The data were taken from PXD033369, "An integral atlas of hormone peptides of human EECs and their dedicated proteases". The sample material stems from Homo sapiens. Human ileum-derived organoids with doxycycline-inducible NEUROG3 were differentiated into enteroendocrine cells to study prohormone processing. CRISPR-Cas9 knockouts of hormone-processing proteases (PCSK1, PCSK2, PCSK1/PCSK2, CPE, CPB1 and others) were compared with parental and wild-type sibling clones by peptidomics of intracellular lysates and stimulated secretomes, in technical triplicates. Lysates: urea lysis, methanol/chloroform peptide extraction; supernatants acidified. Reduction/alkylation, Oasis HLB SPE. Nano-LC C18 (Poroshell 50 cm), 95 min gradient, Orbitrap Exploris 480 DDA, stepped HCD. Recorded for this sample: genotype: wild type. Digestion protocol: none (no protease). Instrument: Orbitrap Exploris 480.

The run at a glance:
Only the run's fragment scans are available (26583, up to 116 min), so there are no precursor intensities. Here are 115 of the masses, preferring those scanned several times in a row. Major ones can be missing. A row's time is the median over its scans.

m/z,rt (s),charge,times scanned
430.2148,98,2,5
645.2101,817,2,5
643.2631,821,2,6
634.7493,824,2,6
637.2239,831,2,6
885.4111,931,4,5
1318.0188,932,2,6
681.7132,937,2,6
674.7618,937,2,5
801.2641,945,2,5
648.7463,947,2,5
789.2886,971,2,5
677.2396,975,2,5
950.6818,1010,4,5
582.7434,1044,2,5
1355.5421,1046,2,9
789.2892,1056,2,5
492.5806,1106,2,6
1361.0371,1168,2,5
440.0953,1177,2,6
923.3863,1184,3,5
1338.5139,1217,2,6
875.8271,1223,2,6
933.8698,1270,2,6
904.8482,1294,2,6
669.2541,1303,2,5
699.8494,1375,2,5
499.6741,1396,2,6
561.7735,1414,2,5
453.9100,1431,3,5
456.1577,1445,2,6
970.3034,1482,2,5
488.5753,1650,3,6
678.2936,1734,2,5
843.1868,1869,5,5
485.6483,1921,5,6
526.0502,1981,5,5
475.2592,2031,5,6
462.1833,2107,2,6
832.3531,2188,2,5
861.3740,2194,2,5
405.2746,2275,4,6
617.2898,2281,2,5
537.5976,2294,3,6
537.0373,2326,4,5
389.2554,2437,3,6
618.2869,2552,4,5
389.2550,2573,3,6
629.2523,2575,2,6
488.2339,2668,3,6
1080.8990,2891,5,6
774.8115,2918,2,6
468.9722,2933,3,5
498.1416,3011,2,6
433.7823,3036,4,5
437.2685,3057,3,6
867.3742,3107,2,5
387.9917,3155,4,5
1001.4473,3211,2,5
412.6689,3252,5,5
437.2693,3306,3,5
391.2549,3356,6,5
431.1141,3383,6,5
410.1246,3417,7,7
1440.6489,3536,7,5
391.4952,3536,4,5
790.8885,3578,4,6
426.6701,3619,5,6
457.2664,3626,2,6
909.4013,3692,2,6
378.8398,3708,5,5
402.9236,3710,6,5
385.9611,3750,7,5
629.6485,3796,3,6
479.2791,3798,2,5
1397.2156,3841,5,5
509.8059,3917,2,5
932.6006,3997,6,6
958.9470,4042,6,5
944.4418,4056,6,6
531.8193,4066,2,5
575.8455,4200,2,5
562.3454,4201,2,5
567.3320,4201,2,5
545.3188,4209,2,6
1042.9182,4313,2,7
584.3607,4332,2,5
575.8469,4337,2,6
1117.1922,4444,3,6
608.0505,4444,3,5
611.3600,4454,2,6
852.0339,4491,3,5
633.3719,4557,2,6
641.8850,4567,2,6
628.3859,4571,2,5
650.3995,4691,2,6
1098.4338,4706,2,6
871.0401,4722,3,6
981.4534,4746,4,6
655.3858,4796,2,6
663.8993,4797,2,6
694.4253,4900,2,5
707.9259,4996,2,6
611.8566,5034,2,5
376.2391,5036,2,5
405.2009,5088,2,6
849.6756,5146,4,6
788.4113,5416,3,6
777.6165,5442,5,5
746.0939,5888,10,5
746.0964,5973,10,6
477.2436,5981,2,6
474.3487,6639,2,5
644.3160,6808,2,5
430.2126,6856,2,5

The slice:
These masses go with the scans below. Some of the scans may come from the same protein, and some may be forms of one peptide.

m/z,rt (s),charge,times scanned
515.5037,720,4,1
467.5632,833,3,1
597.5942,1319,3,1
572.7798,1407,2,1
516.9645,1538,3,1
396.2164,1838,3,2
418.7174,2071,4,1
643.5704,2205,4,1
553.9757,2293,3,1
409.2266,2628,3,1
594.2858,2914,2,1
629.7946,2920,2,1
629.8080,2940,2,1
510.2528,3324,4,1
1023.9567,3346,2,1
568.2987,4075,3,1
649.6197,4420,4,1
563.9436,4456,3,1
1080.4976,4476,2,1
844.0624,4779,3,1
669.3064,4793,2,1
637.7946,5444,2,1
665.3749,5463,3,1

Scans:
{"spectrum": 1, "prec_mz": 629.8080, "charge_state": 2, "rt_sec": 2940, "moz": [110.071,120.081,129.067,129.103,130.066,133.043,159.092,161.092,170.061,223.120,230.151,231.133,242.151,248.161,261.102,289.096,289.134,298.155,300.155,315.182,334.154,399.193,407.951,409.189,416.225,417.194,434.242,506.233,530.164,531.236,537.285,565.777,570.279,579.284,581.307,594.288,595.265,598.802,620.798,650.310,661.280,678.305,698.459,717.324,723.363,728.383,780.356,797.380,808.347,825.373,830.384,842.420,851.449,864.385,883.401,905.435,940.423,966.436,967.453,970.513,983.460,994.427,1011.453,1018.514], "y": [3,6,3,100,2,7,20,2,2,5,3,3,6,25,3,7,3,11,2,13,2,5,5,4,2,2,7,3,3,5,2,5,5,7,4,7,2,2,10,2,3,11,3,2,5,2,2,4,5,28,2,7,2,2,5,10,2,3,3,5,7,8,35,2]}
Peak annotations:
y2 248.161
y3 434.242
y4 581.307
y5 728.383
y6 842.420
y7 970.513
y8++ 565.777
y9++ 594.288
b2 129.067
b3 289.096
b4 417.194
b5 531.236
b6 678.305
b7 825.373
b8 1011.453
b8++ 506.233
b9++ 570.279
y2-H2O 230.151
y2-NH3 231.133
y3-H2O 416.225
b6-NH3 661.280
b7-NH3 808.347
b8-NH3 994.427
a3 261.102
a6 650.310
a7 797.380
a8 983.460
precursor-H2O++ 620.798
internal-C[Carbamidomethyl]K 289.134
internal-WK 315.182
internal-FW 334.154
internal-NFF 409.189
internal-KNFF 537.285
internal-NFFW 595.265
Imm-F 120.081
Imm-C(cam) 133.043
Imm-W 159.092
Best hit: AGC[Carbamidomethyl]KNFFWKT (99%)

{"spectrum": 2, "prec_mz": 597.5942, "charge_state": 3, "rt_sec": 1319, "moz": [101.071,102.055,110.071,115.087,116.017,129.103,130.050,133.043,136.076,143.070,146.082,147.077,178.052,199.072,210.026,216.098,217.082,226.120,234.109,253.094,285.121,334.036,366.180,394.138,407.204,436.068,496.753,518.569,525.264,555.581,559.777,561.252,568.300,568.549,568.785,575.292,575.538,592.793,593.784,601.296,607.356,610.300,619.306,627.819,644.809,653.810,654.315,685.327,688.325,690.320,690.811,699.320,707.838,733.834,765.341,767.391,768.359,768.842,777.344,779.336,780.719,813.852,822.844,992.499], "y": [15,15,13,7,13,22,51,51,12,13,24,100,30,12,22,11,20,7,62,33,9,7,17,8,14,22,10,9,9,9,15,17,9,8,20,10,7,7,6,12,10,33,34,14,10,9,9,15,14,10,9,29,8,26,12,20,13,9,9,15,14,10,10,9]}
Peak annotations:
y1 147.077
y2 234.109
y3 394.138
b2 253.094
b3 366.180
b5 607.356
b6 767.391
b8 992.499
b8++ 496.753
b9++ 525.264
b10++ 568.785
b11++ 619.306
b12++ 699.320
b13++ 779.336
b14++ 822.844
y1-NH3 130.050
y2-H2O 216.098
y2-NH3 217.082
b10-H2O++ 559.777
b11-H2O++ 610.300
b12-H2O++ 690.320
b12-NH3++ 690.811
b14-H2O++ 813.852
internal-PQ 226.120
Imm-Q 101.071
Imm-H 110.071
Imm-C(cam) 133.043
Best hit: DHLKIC[Carbamidomethyl]PQGSTC[Carbamidomethyl]C[Carbamidomethyl]SQ (99%)

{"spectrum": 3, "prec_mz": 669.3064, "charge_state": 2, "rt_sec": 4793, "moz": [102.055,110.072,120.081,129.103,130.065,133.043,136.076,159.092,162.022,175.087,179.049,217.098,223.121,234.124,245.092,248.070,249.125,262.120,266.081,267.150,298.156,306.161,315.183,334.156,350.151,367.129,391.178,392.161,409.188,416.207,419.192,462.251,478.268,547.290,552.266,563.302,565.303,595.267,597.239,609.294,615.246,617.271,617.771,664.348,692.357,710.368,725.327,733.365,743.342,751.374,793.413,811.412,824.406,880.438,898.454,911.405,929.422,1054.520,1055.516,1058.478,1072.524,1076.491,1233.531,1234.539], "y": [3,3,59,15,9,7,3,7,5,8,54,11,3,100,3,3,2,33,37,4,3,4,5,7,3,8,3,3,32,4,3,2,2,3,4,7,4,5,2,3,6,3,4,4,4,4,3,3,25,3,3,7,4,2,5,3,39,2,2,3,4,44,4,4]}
Peak annotations:
y1 179.049
y2 266.081
y3 367.129
y5 615.246
y6 743.342
y7 929.422
y8 1076.491
b2 262.120
b3 409.188
b4 595.267
b6 824.406
b8 1072.524
y2-H2O 248.070
y5-H2O 597.239
y6-H2O 725.327
y7-H2O 911.405
y8-H2O 1058.478
b2-NH3 245.092
b3-H2O 391.178
b3-NH3 392.161
b8-H2O 1054.520
a2 234.124
internal-TF 249.125
internal-FW-CO 306.161
internal-WK 315.183
internal-FW 334.156
internal-FWK 462.251
internal-KTFT 478.268
internal-FWKT 563.302
Imm-F 120.081
Imm-C(cam) 133.043
Imm-W 159.092
b8-H2O M+1 1055.516
Best hit: NFFWKTFTSC[Carbamidomethyl] (99%)

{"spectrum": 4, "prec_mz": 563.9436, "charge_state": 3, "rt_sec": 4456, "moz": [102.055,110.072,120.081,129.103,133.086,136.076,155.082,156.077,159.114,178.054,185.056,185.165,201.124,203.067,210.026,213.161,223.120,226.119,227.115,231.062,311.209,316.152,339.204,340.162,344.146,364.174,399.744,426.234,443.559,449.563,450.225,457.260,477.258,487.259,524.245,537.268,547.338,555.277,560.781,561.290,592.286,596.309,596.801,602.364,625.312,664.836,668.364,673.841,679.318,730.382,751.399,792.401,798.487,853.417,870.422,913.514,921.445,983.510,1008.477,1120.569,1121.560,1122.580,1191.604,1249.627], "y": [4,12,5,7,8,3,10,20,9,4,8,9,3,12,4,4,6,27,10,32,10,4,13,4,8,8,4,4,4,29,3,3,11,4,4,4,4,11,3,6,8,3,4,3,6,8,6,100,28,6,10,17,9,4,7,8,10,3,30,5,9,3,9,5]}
Peak annotations:
y1 156.077
y2 227.115
y3 364.174
y4 477.258
y5 592.286
y6 679.318
y6++ 340.162
y7 792.401
y8 921.445
y9 1008.477
y10 1121.560
y10++ 561.290
y11++ 596.801
y12 1249.627
y12++ 625.312
y13++ 673.841
y13+++ 449.563
y14++ 730.382
y14+++ 487.259
b2 231.062
b3 344.146
y13-H2O++ 664.836
a2 203.067
a3 316.152
internal-PG 155.082
internal-LS 201.124
internal-PGA 226.119
internal-LPGA 339.204
internal-PGALS 426.234
internal-PGALSE 555.277
Imm-E 102.055
Imm-H 110.072
Best hit: DDLPGALSELSDLHAH (99%)

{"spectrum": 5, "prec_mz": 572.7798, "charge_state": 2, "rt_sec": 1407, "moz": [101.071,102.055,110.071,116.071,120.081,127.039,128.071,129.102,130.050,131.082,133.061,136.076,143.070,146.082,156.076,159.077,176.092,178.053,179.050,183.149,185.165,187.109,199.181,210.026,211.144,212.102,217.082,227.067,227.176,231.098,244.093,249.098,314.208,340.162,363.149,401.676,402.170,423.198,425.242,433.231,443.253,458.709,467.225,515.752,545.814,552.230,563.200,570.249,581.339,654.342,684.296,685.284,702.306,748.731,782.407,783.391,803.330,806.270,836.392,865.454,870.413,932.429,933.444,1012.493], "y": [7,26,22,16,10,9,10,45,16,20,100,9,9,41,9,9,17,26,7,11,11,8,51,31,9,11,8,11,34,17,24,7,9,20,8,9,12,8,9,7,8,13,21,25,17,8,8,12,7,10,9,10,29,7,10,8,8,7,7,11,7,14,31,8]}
Peak annotations:
y1 133.061
y3 363.149
y6 702.306
b2 227.176
b3 314.208
b4 443.253
b6 654.342
b7 782.407
b9 1012.493
y2-H2O 244.093
y6-H2O 684.296
y6-NH3 685.284
b4-H2O 425.242
b8-H2O 865.454
a2 199.181
internal-PNQ 340.162
internal-PNQTE 570.249
Imm-Q 101.071
Imm-E 102.055
Best hit: LLSEPNQTEN (99%)

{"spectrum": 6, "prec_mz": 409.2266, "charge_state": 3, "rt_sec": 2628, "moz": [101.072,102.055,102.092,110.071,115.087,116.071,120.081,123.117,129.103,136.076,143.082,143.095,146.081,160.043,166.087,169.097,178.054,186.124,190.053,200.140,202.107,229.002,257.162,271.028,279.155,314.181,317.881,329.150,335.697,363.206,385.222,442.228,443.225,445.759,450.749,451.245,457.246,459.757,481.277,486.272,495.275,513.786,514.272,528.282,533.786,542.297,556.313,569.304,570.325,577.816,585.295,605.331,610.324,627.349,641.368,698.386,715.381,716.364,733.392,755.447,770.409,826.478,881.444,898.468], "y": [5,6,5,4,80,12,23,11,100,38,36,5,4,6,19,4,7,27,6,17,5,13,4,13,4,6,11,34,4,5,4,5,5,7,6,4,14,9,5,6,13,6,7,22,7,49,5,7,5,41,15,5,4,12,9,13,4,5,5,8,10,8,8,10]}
Peak annotations:
y1 166.087
y2 329.150
y3 457.246
y4 528.282
y5 641.368
y6 770.409
y7 898.468
y8++ 513.786
y9++ 542.297
y10++ 577.816
b2 143.082
b6 585.295
b7 698.386
y7-NH3 881.444
y9-NH3++ 533.786
y10-NH3++ 569.304
a2 115.087
internal-GK 186.124
internal-AK 200.140
internal-KQ 257.162
internal-GKQ 314.181
internal-AKY 363.206
internal-AGKQ 385.222
internal-QELA 442.228
internal-GKQE 443.225
Imm-Q 101.072
Imm-E 102.055
Imm-F 120.081
Imm-Y 136.076
Best hit: AAGKQELAKYF (99%)

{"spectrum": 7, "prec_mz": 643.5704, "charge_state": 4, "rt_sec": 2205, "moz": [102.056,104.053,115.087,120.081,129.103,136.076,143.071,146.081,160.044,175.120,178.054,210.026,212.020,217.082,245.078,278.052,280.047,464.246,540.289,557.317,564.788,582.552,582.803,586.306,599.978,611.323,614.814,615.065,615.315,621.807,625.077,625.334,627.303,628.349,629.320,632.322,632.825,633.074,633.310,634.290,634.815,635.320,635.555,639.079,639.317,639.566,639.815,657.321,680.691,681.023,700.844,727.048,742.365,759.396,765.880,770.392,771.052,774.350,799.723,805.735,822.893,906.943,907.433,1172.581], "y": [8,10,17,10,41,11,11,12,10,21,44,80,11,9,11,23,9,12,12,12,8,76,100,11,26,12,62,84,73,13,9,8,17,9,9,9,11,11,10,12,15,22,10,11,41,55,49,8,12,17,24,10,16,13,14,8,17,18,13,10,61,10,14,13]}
Peak annotations:
y1 175.120
y4 557.317
y5 628.349
y6 759.396
y8++ 464.246
y10++ 564.788
y11++ 621.807
y12++ 657.321
y13++ 700.844
y16+++ 599.978
y18+++ 680.691
y20++++ 582.552
y21++++ 614.814
b2 245.078
b6 774.350
b9++ 586.306
b13++ 765.880
b14++ 822.893
b16++ 906.943
b21+++ 799.723
y4-NH3 540.289
y5-NH3 611.323
y6-NH3 742.365
b5-H2O 627.303
a2 217.082
precursor-NH3++++ 639.317
Imm-E 102.056
Imm-M 104.053
y20++++ M+1 582.803
y21++++ M+1 615.065
y21++++ M+2 615.315
precursor-NH3++++ M+1 639.566
precursor-NH3++++ M+2 639.815
y18+++ M+1 681.023
Best hit: DEMRLELQRSANSNPAMAPRER (99%)

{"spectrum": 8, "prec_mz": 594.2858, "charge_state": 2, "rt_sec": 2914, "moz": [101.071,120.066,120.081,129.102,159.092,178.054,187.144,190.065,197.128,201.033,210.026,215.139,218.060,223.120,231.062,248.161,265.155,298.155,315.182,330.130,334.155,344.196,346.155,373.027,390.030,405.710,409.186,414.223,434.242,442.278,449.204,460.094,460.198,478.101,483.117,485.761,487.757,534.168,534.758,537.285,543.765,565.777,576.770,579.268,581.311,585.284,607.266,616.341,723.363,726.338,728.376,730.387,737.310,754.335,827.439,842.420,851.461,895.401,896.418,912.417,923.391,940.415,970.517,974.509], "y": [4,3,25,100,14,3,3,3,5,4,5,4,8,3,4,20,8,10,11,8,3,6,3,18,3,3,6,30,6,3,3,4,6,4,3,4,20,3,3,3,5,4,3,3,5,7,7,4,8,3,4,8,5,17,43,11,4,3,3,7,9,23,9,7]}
Compared with scan 1, the neutral mass is about 71.04 Da lighter. Recurring here: scan 1's y2, y3, y4, y5, y6, y7 and y8++. Shifted by that mass: scan 1's b4 to 346.155 (b3 here), b5 to 460.198 (b4 here), b6 to 607.266 (b5 here), b7 to 754.335 (b6 here), b8 to 940.415 (b7 here).
Peak annotations:
y1 120.066
y2 248.161
y3 434.242
y4 581.311
y5 728.376
y6 842.420
y7 970.517
y7++ 485.761
y8++ 565.777
b2 218.060
b3 346.155
b4 460.198
b5 607.266
b6 754.335
b7 940.415
b8++ 534.758
b6-NH3 737.310
b7-NH3 923.391
a2 190.065
a5 579.268
a6 726.338
a7 912.417
precursor-H2O++ 585.284
internal-NFF 409.186
internal-KNFF 537.285
Imm-F 120.081
Imm-W 159.092
Best hit: GC[Carbamidomethyl]KNFFWKT (99%)

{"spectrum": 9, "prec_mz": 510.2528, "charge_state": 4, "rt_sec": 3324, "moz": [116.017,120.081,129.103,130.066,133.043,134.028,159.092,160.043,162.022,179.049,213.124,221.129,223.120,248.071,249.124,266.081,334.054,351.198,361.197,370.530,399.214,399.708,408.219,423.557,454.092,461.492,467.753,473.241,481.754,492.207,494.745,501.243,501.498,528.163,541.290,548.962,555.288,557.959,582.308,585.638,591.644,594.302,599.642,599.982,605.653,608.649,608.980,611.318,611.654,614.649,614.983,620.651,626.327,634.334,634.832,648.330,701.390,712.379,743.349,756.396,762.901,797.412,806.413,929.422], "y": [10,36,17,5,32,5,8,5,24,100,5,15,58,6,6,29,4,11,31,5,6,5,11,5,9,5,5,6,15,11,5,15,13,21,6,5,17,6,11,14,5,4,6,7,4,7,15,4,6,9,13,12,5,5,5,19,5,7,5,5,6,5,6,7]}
Relative to scan 3, this peptide measures about 700.38 Da heavier. The peaks in common include scan 3's y1, y2, y6 and y7.
Peak annotations:
y1 179.049
y2 266.081
y6 743.349
y7 929.422
b6 701.390
b6++ 351.198
b7++ 408.219
b8++ 481.754
b9++ 555.288
b9+++ 370.530
b10++ 648.330
b11++ 712.379
b12++ 762.901
b13+++ 557.959
b14+++ 591.644
b15+++ 620.651
y2-H2O 248.071
b7-H2O++ 399.214
b7-NH3++ 399.708
b8-NH3++ 473.241
internal-TF-CO 221.129
internal-TF 249.124
Imm-F 120.081
Imm-C(cam) 133.043
Imm-W 159.092
Best hit: RKAGC[Carbamidomethyl]KNFFWKTFTSC[Carbamidomethyl] (99%)

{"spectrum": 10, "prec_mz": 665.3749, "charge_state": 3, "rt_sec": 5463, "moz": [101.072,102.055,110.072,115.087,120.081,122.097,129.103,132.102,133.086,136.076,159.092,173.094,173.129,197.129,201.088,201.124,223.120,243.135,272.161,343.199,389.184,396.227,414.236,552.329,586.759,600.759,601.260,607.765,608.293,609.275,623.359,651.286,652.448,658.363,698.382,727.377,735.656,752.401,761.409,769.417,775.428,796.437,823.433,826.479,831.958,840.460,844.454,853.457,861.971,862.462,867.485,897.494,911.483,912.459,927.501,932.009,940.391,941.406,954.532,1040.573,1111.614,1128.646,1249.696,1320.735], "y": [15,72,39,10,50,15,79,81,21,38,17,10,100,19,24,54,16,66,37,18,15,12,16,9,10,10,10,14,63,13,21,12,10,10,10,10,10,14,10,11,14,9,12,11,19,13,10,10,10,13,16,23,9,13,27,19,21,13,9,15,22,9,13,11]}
Peak annotations:
y1 132.102
y8 954.532
y16++ 861.971
y17++ 897.494
b2 201.124
b3 272.161
b4 343.199
b5 414.236
b10 927.501
b11 1040.573
b12 1111.614
b15++ 775.428
b17++ 867.485
b18++ 932.009
y2-H2O 243.135
y16-NH3++ 853.457
b5-H2O 396.227
a2 173.129
internal-AE-CO 173.094
internal-AE 201.088
Imm-Q 101.072
Imm-E 102.055
Imm-F 120.081
Imm-Y 136.076
Best hit: SLAAAAGKQELAKYFLAEL (99%)

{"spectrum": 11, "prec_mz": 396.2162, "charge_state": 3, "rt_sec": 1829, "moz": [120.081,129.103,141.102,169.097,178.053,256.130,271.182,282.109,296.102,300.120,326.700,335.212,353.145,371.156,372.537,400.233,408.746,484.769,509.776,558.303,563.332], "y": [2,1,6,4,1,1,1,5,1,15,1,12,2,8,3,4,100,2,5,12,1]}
Peak annotations:
y4 563.332
y6++ 408.746
y8++ 509.776
y9++ 558.303
y9+++ 372.537
b2 169.097
b3 256.130
b4 371.156
y6-NH3++ 400.233
b4-H2O 353.145
a2 141.102
internal-PSD-H2O 282.109
internal-PSD 300.120
Imm-F 120.081
Best hit: APSDPRLRQF (99%)

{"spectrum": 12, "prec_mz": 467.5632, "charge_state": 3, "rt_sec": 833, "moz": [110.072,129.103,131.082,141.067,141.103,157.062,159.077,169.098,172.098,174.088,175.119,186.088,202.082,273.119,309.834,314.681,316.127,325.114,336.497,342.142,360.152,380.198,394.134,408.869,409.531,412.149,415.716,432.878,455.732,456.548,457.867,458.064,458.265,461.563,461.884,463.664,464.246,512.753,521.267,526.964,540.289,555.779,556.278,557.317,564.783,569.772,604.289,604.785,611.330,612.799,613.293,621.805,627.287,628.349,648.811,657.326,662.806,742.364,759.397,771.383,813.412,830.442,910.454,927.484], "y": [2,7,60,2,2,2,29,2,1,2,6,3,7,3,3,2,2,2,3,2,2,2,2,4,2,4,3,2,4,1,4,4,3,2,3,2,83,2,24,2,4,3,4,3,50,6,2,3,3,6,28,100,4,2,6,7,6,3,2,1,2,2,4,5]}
Compared with scan 7, the neutral mass is about 1170.58 Da lighter. The peaks in common include that scan's y1, y4, y5, y6, y8++, y10++, y11++ and y12++.
Peak annotations:
y1 175.119
y4 557.317
y5 628.349
y5++ 314.681
y6 759.397
y6++ 380.198
y7++ 415.716
y8 927.484
y8++ 464.246
y9++ 521.267
y10++ 564.783
y11++ 621.805
y12++ 657.326
b2 159.077
b3 273.119
b4 360.152
y4-NH3 540.289
y5-NH3 611.330
y6-NH3 742.364
y7-NH3 813.412
y8-NH3 910.454
y8-NH3++ 455.732
y9-NH3++ 512.753
y10-H2O++ 555.779
y11-H2O++ 612.799
y11-NH3++ 613.293
y12-NH3++ 648.811
b2-H2O 141.067
b4-H2O 342.142
b12-H2O++ 604.785
a2 131.082
precursor-H2O+++ 461.563
precursor-NH3+++ 461.884
internal-PA-CO 141.103
internal-PA 169.098
internal-NS-CO 174.088
internal-AN 186.088
internal-NS 202.082
internal-NSN 316.127
Best hit: SANSNPAMAPRER (99%)

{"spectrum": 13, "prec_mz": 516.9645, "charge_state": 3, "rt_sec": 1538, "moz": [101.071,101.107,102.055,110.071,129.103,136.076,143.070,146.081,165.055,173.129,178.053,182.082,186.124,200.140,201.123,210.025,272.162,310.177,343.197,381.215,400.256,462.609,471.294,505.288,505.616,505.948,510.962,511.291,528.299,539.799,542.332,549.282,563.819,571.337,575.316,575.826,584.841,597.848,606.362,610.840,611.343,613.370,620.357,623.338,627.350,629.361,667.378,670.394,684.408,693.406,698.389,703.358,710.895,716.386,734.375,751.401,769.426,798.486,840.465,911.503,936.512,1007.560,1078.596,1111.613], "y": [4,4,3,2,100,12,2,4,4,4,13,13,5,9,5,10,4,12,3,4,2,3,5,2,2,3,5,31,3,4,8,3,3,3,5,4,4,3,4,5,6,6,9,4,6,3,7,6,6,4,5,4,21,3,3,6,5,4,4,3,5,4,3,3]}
Peak annotations:
y1 182.082
y2 310.177
y3 381.215
y5 623.338
y6 751.401
y8 936.512
y9 1007.560
y10 1078.596
y10++ 539.799
y11++ 575.316
y12++ 610.840
y13++ 667.378
y14++ 710.895
b4 400.256
b5 471.294
b6 542.332
b7 613.370
b8 670.394
b9 798.486
b11++ 528.299
b12++ 584.841
b13++ 620.357
b14++ 684.408
y6-NH3 734.375
b12-H2O++ 575.826
a1 101.107
precursor-H2O+++ 510.962
precursor-NH3+++ 511.291
internal-SL-CO 173.129
internal-GK 186.124
internal-AK 200.140
internal-SL 201.123
internal-SLA 272.162
internal-SLAA 343.197
Imm-Q 101.071
Imm-E 102.055
Imm-Y 136.076
y12++ M+1 611.343
Best hit: KSLAAAAGKQELAKY (99%)

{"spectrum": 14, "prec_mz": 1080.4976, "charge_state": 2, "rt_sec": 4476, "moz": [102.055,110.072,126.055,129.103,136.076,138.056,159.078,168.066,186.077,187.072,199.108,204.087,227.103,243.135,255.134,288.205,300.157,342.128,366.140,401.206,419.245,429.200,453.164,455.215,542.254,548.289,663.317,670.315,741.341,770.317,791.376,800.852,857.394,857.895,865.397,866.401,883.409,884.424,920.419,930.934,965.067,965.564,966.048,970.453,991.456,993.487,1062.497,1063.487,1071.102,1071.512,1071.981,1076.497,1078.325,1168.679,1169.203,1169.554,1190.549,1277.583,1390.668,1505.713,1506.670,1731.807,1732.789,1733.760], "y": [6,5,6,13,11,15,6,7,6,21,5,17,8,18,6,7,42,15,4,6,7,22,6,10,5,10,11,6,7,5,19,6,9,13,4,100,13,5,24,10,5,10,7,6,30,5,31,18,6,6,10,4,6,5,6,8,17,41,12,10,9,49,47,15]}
Peak annotations:
y2 288.205
y3 419.245
y4 548.289
y5 663.317
y6 791.376
y7 920.419
y8 991.456
y9 1062.497
y10 1190.549
y11 1277.583
y12 1390.668
y15 1731.807
y15++ 866.401
b2 187.072
b3 300.157
b4 429.200
b7 770.317
b8 883.409
y15-H2O++ 857.394
y15-NH3++ 857.895
b8-H2O 865.397
a2 159.078
a4 401.206
precursor-NH3++ 1071.981
internal-EP-CO 199.108
internal-EP 227.103
internal-LE 243.135
internal-PEDL 455.215
Imm-E 102.055
Best hit: DALEPEDLSQAAEQDEMRL (99%)

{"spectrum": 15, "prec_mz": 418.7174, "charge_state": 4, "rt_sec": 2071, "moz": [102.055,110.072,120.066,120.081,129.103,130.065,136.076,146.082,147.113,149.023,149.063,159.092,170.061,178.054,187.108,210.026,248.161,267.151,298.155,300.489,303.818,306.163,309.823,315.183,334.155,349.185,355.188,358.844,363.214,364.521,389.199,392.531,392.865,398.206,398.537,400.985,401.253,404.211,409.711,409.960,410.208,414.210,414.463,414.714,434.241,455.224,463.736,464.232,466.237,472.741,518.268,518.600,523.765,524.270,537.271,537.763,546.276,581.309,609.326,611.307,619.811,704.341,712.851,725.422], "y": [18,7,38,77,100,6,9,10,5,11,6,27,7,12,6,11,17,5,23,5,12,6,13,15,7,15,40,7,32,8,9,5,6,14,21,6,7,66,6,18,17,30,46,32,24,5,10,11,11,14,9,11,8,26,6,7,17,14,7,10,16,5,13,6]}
Compared with scan 1, the neutral mass is about 413.24 Da heavier. The peaks in common include scan 1's y2, y3 and y4. Shifted by that mass, divided by the ion's charge: that scan's b8++ to 712.851 (b11++ here).
Peak annotations:
y1 120.066
y2 248.161
y3 434.241
y4 581.309
b8++ 472.741
b9++ 546.276
b9+++ 364.521
b10++ 619.811
b11++ 712.851
b12+++ 518.268
b8-H2O++ 463.736
b8-NH3++ 464.232
b9-H2O++ 537.271
b9-NH3++ 537.763
b11-NH3++ 704.341
a1 102.055
precursor-H2O++++ 414.210
precursor-NH3++++ 414.463
Imm-F 120.081
Imm-W 159.092
precursor-NH3++++ M+1 414.714
b12+++ M+1 518.600
Best hit: ERKAGC[Carbamidomethyl]KNFFWKT (90%)

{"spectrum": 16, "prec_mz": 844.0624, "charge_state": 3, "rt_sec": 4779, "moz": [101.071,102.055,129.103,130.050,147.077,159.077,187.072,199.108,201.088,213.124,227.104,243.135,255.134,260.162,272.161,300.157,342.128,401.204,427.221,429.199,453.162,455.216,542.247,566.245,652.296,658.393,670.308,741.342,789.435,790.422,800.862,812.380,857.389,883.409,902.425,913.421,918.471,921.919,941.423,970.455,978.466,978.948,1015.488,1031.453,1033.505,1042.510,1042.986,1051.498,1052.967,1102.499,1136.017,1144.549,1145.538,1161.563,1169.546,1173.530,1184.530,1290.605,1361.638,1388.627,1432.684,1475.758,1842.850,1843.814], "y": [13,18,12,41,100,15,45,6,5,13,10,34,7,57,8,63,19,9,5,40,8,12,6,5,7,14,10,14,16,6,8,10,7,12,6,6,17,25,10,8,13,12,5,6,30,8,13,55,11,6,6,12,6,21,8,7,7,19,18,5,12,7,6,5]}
Relative to scan 14, the neutral mass is about 370.18 Da heavier. Shared peaks include that scan's b2, b3, b4 and b8. Moved by the same mass: scan 14's y2 to 658.393 (y5 here), y3 to 789.435 (y6 here), y4 to 918.471 (y7 here), y5 to 1033.505 (y8 here), y6 to 1161.563 (y9 here).
Peak annotations:
y1 147.077
y2 260.162
y5 658.393
y6 789.435
y7 918.471
y8 1033.505
y9 1161.563
y10 1290.605
y11 1361.638
y12 1432.684
y18++ 1051.498
b2 187.072
b3 300.157
b4 429.199
b8 883.409
b11 1169.546
b20++ 1136.017
y1-NH3 130.050
y2-NH3 243.135
y8-H2O 1015.488
y9-NH3 1144.549
y18-NH3++ 1042.986
a2 159.077
a3 272.161
a4 401.204
internal-EP-CO 199.108
internal-AE 201.088
internal-EP 227.104
internal-PEDL 455.216
internal-PEDLS 542.247
internal-PEDLSQ 670.308
Imm-Q 101.071
Imm-E 102.055
Best hit: DALEPEDLSQAAEQDEMRLELQ (99%)

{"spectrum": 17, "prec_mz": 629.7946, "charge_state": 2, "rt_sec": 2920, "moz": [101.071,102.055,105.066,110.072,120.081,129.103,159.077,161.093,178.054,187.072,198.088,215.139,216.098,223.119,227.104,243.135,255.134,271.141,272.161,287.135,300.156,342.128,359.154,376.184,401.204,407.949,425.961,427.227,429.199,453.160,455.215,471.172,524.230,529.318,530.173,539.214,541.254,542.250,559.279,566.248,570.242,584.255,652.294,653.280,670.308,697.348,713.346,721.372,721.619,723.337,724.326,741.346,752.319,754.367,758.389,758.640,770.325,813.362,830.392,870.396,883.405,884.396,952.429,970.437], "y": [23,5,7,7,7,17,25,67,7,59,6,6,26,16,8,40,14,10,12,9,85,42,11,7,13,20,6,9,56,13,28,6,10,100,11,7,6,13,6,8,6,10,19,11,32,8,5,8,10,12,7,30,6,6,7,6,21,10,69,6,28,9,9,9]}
Relative to scan 14, this peptide measures about 901.41 Da lighter. Recurring here: scan 14's b2, b3, b4, b7 and b8. Moved by the same mass: that scan's y9 to 161.093 (y2 here), y11 to 376.184 (y4 here), y15 to 830.392 (y8 here).
Peak annotations:
y2 161.093
y4 376.184
y8 830.392
b2 187.072
b3 300.156
b4 429.199
b7 770.325
b8 883.405
b9 970.437
y3-H2O 271.141
y4-NH3 359.154
y8-NH3 813.362
b7-H2O 752.319
b9-H2O 952.429
a2 159.077
a3 272.161
a4 401.204
internal-SQ-H2O 198.088
internal-LE-CO 215.139
internal-SQ 216.098
internal-EP 227.104
internal-LE 243.135
internal-SQA 287.135
internal-PED 342.128
internal-PEDL 455.215
internal-EPED 471.172
internal-PEDLS 542.250
internal-PEDLSQ 670.308
Imm-Q 101.071
Imm-E 102.055
Best hit: DALEPEDLSQAA (99%)

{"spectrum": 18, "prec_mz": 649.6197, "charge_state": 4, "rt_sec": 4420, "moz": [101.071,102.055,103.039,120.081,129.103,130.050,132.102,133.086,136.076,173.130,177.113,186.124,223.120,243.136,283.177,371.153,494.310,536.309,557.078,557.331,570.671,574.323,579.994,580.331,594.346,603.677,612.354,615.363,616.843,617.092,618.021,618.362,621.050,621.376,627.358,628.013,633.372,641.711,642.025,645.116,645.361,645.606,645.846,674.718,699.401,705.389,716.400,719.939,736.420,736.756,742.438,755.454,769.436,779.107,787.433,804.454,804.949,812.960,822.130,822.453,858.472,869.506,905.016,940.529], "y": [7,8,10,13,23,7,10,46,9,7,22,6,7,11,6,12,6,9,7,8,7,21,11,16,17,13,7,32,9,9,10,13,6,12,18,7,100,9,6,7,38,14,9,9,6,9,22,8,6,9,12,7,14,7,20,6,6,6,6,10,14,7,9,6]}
Peak annotations:
y1 132.102
y5 574.323
y6 645.361
y7 716.400
y8 787.433
y9 858.472
y20+++ 742.438
b4 371.153
b12++ 705.389
b13++ 769.436
b14++ 812.960
b15++ 869.506
b15+++ 579.994
b16++ 905.016
b16+++ 603.677
b17++ 940.529
b17+++ 627.358
b19+++ 674.718
b21+++ 736.420
b22+++ 779.107
b23+++ 822.130
y2-H2O 243.136
precursor-H2O++++ 645.116
Imm-Q 101.071
Imm-E 102.055
Imm-F 120.081
b15+++ M+1 580.331
b21+++ M+1 736.756
Best hit: APSDPRLRQFLQKSLAAAAGKQEL (99%)

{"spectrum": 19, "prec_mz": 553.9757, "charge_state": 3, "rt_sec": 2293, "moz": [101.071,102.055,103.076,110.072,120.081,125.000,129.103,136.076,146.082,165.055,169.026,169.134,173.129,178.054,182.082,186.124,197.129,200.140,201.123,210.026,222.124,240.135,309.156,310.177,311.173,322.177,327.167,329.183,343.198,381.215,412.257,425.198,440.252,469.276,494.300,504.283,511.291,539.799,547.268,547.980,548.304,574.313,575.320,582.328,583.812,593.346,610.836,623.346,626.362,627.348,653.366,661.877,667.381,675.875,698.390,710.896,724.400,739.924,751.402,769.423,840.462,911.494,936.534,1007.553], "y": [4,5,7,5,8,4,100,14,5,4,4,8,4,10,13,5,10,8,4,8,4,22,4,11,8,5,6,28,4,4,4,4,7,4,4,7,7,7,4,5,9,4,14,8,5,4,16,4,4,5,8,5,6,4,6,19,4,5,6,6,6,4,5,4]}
Against scan 13, this peptide measures about 111.03 Da heavier. Shared peaks include scan 13's y5, y6, y9, y10++, y11++, y12++, y13++ and y14++. Moved by the same mass, divided by the ion's charge: scan 13's b4 to 511.291 (b5 here), b5 to 582.328 (b6 here), b6 to 653.366 (b7 here), b7 to 724.400 (b8 here), b11++ to 583.812 (b12++ here).
Peak annotations:
y1 182.082
y2 310.177
y3 381.215
y4 494.300
y5 623.346
y6 751.402
y9 1007.553
y9++ 504.283
y10++ 539.799
y11++ 575.320
y12++ 610.836
y13++ 667.381
y14++ 710.896
b2 240.135
b3 327.167
b4 440.252
b5 511.291
b6 582.328
b7 653.366
b8 724.400
b12++ 583.812
b14++ 675.875
b15++ 739.924
b2-H2O 222.124
b3-H2O 309.156
a4 412.257
precursor-NH3+++ 548.304
internal-SL-CO 173.129
internal-GK 186.124
internal-AK 200.140
internal-SL 201.123
internal-SLAA 343.198
Imm-Q 101.071
Imm-E 102.055
Imm-Y 136.076
Best hit: [Gln->pyro-Glu]-QKSLAAAAGKQELAKY (99%)

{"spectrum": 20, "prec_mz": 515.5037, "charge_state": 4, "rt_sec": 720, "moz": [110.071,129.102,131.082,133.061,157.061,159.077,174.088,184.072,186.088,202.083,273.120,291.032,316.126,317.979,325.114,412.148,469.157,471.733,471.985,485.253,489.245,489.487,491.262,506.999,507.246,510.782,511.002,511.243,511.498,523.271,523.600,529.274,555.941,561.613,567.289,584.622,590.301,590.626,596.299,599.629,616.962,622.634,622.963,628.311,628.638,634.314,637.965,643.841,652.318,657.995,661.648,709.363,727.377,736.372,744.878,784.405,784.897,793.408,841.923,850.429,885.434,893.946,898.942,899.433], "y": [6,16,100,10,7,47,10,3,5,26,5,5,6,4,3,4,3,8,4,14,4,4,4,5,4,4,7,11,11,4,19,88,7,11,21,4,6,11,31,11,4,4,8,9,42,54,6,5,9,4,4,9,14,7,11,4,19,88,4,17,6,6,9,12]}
Relative to scan 12, the neutral mass is about 658.32 Da heavier. Shared peaks include scan 12's b2 and b3. Shifted by that mass, divided by the ion's charge: scan 12's y5++ to 643.841 (y11++ here), y6++ to 709.363 (y12++ here), y7++ to 744.878 (y13++ here), y8++ to 793.408 (y14++ here), y9++ to 850.429 (y15++ here).
Peak annotations:
y1 133.061
y2++ 131.082
y11++ 643.841
y12++ 709.363
y13++ 744.878
y14++ 793.408
y14+++ 529.274
y15++ 850.429
y15+++ 567.289
y16++ 893.946
y16+++ 596.299
y17+++ 634.314
y18+++ 657.995
b2 159.077
b3 273.120
y13-NH3++ 736.372
y14-H2O++ 784.405
y14-NH3++ 784.897
y15-NH3++ 841.923
y16-NH3++ 885.434
precursor-H2O++++ 511.002
precursor-NH3++++ 511.243
internal-NS-CO 174.088
internal-NS-H2O 184.072
internal-AN 186.088
internal-NS 202.083
internal-NSN 316.126
precursor-NH3++++ M+1 511.498
Best hit: SANSNPAMAPRERKAGC[Carbamidomethyl]KN (99%)

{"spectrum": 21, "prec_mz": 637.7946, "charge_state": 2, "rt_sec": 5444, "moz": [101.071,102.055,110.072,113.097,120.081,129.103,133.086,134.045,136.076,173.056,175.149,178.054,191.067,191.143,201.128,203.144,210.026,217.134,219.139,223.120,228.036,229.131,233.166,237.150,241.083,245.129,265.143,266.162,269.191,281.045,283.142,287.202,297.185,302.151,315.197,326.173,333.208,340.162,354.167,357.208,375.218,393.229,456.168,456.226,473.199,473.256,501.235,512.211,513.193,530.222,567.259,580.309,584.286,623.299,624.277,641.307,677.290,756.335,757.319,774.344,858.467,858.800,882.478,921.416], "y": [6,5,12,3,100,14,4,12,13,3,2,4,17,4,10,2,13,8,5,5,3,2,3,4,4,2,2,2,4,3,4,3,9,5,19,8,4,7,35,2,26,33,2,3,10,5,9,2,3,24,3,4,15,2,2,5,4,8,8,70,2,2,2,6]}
Peak annotations:
y1 134.045
y2 191.067
y5 473.199
y6 530.222
y7 677.290
y8 774.344
y9 921.416
b2 241.083
b3 354.167
b4 501.235
y2-H2O 173.056
y6-H2O 512.211
y6-NH3 513.193
y8-H2O 756.335
y8-NH3 757.319
a3 326.173
internal-FP-CO 217.134
internal-FP 245.129
internal-PGQ 283.142
internal-PFG 302.151
internal-GPGQ 340.162
internal-PFGPG 456.226
internal-PFGPGQ 584.286
Imm-Q 101.071
Imm-E 102.055
Imm-F 120.081
Best hit: [Gln->pyro-Glu]-QELFPFGPGQGD (90%)

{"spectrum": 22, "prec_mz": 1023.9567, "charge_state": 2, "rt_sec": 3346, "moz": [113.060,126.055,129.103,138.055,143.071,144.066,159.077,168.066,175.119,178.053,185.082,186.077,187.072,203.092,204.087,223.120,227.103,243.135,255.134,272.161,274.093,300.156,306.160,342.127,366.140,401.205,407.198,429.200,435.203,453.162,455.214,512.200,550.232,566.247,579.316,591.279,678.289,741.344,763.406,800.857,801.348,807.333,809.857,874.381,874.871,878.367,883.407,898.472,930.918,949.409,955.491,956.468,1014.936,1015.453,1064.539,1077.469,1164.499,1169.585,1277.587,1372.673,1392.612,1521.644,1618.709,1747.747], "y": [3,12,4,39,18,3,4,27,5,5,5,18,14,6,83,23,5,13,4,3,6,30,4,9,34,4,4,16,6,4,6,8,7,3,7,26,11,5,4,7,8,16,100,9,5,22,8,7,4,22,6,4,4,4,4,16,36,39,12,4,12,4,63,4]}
Against scan 14, this peptide measures about 113.08 Da lighter. Shared peaks include that scan's b2, b3, b4 and b8. Moved by the same mass: scan 14's y2 to 175.119 (y1 here), y3 to 306.160 (y2 here), y4 to 435.203 (y3 here), y5 to 550.232 (y4 here), y6 to 678.289 (y5 here).
Peak annotations:
y1 175.119
y2 306.160
y3 435.203
y4 550.232
y5 678.289
y6 807.333
y7 878.367
y8 949.409
y9 1077.469
y10 1164.499
y11 1277.587
y12 1392.612
y13 1521.644
y14 1618.709
y14++ 809.857
y15 1747.747
y15++ 874.381
y16++ 930.918
b2 187.072
b3 300.156
b4 429.200
b8 883.407
y14-H2O++ 800.857
y14-NH3++ 801.348
a2 159.077
a3 272.161
a4 401.205
internal-EP 227.103
internal-LE 243.135
internal-PEDL 455.214
Best hit: DALEPEDLSQAAEQDEMR (99%)

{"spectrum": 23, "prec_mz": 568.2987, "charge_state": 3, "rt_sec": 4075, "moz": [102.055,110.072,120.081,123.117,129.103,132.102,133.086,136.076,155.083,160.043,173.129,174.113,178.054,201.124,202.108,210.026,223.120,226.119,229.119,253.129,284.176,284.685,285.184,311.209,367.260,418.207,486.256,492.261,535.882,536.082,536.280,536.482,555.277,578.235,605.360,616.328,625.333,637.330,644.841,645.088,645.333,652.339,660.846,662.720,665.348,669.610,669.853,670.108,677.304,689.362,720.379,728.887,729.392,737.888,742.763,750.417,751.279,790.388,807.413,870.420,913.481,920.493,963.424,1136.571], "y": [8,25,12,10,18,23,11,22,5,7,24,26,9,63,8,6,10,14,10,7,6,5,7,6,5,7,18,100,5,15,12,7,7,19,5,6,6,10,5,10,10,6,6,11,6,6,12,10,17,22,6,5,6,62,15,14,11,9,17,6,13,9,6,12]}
Peak annotations:
y2 284.176
y5 605.360
y6 720.379
y7 807.413
y8 920.493
y10 1136.571
y11++ 625.333
y12++ 660.846
y13++ 689.362
y14++ 737.888
y14+++ 492.261
b2 229.119
y1-H2O 129.103
y7-NH3 790.388
y11-H2O++ 616.328
y12-NH3++ 652.339
y14-H2O++ 728.887
a2 201.124
internal-PG 155.083
internal-PGA 226.119
internal-PGALSE 555.277
Imm-E 102.055
Imm-H 110.072
y14-H2O++ M+1 729.392
Best hit: DLPGALSELSDLHAHK (99%)

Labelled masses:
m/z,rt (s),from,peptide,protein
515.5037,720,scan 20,SANSNPAMAPRERKAGC[Carbamidomethyl]KN,SST
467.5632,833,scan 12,SANSNPAMAPRER,SST
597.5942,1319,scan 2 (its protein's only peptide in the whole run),DHLKIC[Carbamidomethyl]PQGSTC[Carbamidomethyl]C[Carbamidomethyl]SQ,GPC4 (rests on one peptide)
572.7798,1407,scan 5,LLSEPNQTEN,SST
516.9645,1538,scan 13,KSLAAAAGKQELAKY,SST
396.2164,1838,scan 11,APSDPRLRQF,SST
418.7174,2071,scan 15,ERKAGC[Carbamidomethyl]KNFFWKT,SST
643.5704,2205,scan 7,DEMRLELQRSANSNPAMAPRER,SST
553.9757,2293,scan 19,[Gln->pyro-Glu]-QKSLAAAAGKQELAKY,SST
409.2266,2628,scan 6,AAGKQELAKYF,SST
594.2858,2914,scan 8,GC[Carbamidomethyl]KNFFWKT,SST
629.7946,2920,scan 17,DALEPEDLSQAA,SST
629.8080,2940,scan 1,AGC[Carbamidomethyl]KNFFWKT,SST
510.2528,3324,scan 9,RKAGC[Carbamidomethyl]KNFFWKTFTSC[Carbamidomethyl],SST
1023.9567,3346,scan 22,DALEPEDLSQAAEQDEMR,SST
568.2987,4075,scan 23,DLPGALSELSDLHAHK,"HBA of Bos taurus (or a close relative), a contaminant"
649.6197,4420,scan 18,APSDPRLRQFLQKSLAAAAGKQEL,SST
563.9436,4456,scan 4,DDLPGALSELSDLHAH,"HBA of Bos taurus (or a close relative), a contaminant"
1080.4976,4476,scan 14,DALEPEDLSQAAEQDEMRL,SST
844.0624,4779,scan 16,DALEPEDLSQAAEQDEMRLELQ,SST
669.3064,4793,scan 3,NFFWKTFTSC[Carbamidomethyl],SST
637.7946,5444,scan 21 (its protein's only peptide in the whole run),[Gln->pyro-Glu]-QELFPFGPGQGD,NID1 (rests on one peptide)
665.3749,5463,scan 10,SLAAAAGKQELAKYFLAEL,SST

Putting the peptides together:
- Scans 1, 3, 5, 6, 7, 8, 9, 10, 11, 12, 13, 14, 15, 16, 17, 18, 19, 20 and 22: 19 peptides of Somatostatin (SST, P61278). These scans cover residues 25-116 of its 116 residues.
- Scans 4 and 23: 2 peptides of Hemoglobin subunit alpha (HBA, P01966, Bos taurus), a common contaminant. These scans cover residues 75-91 of its 142 residues.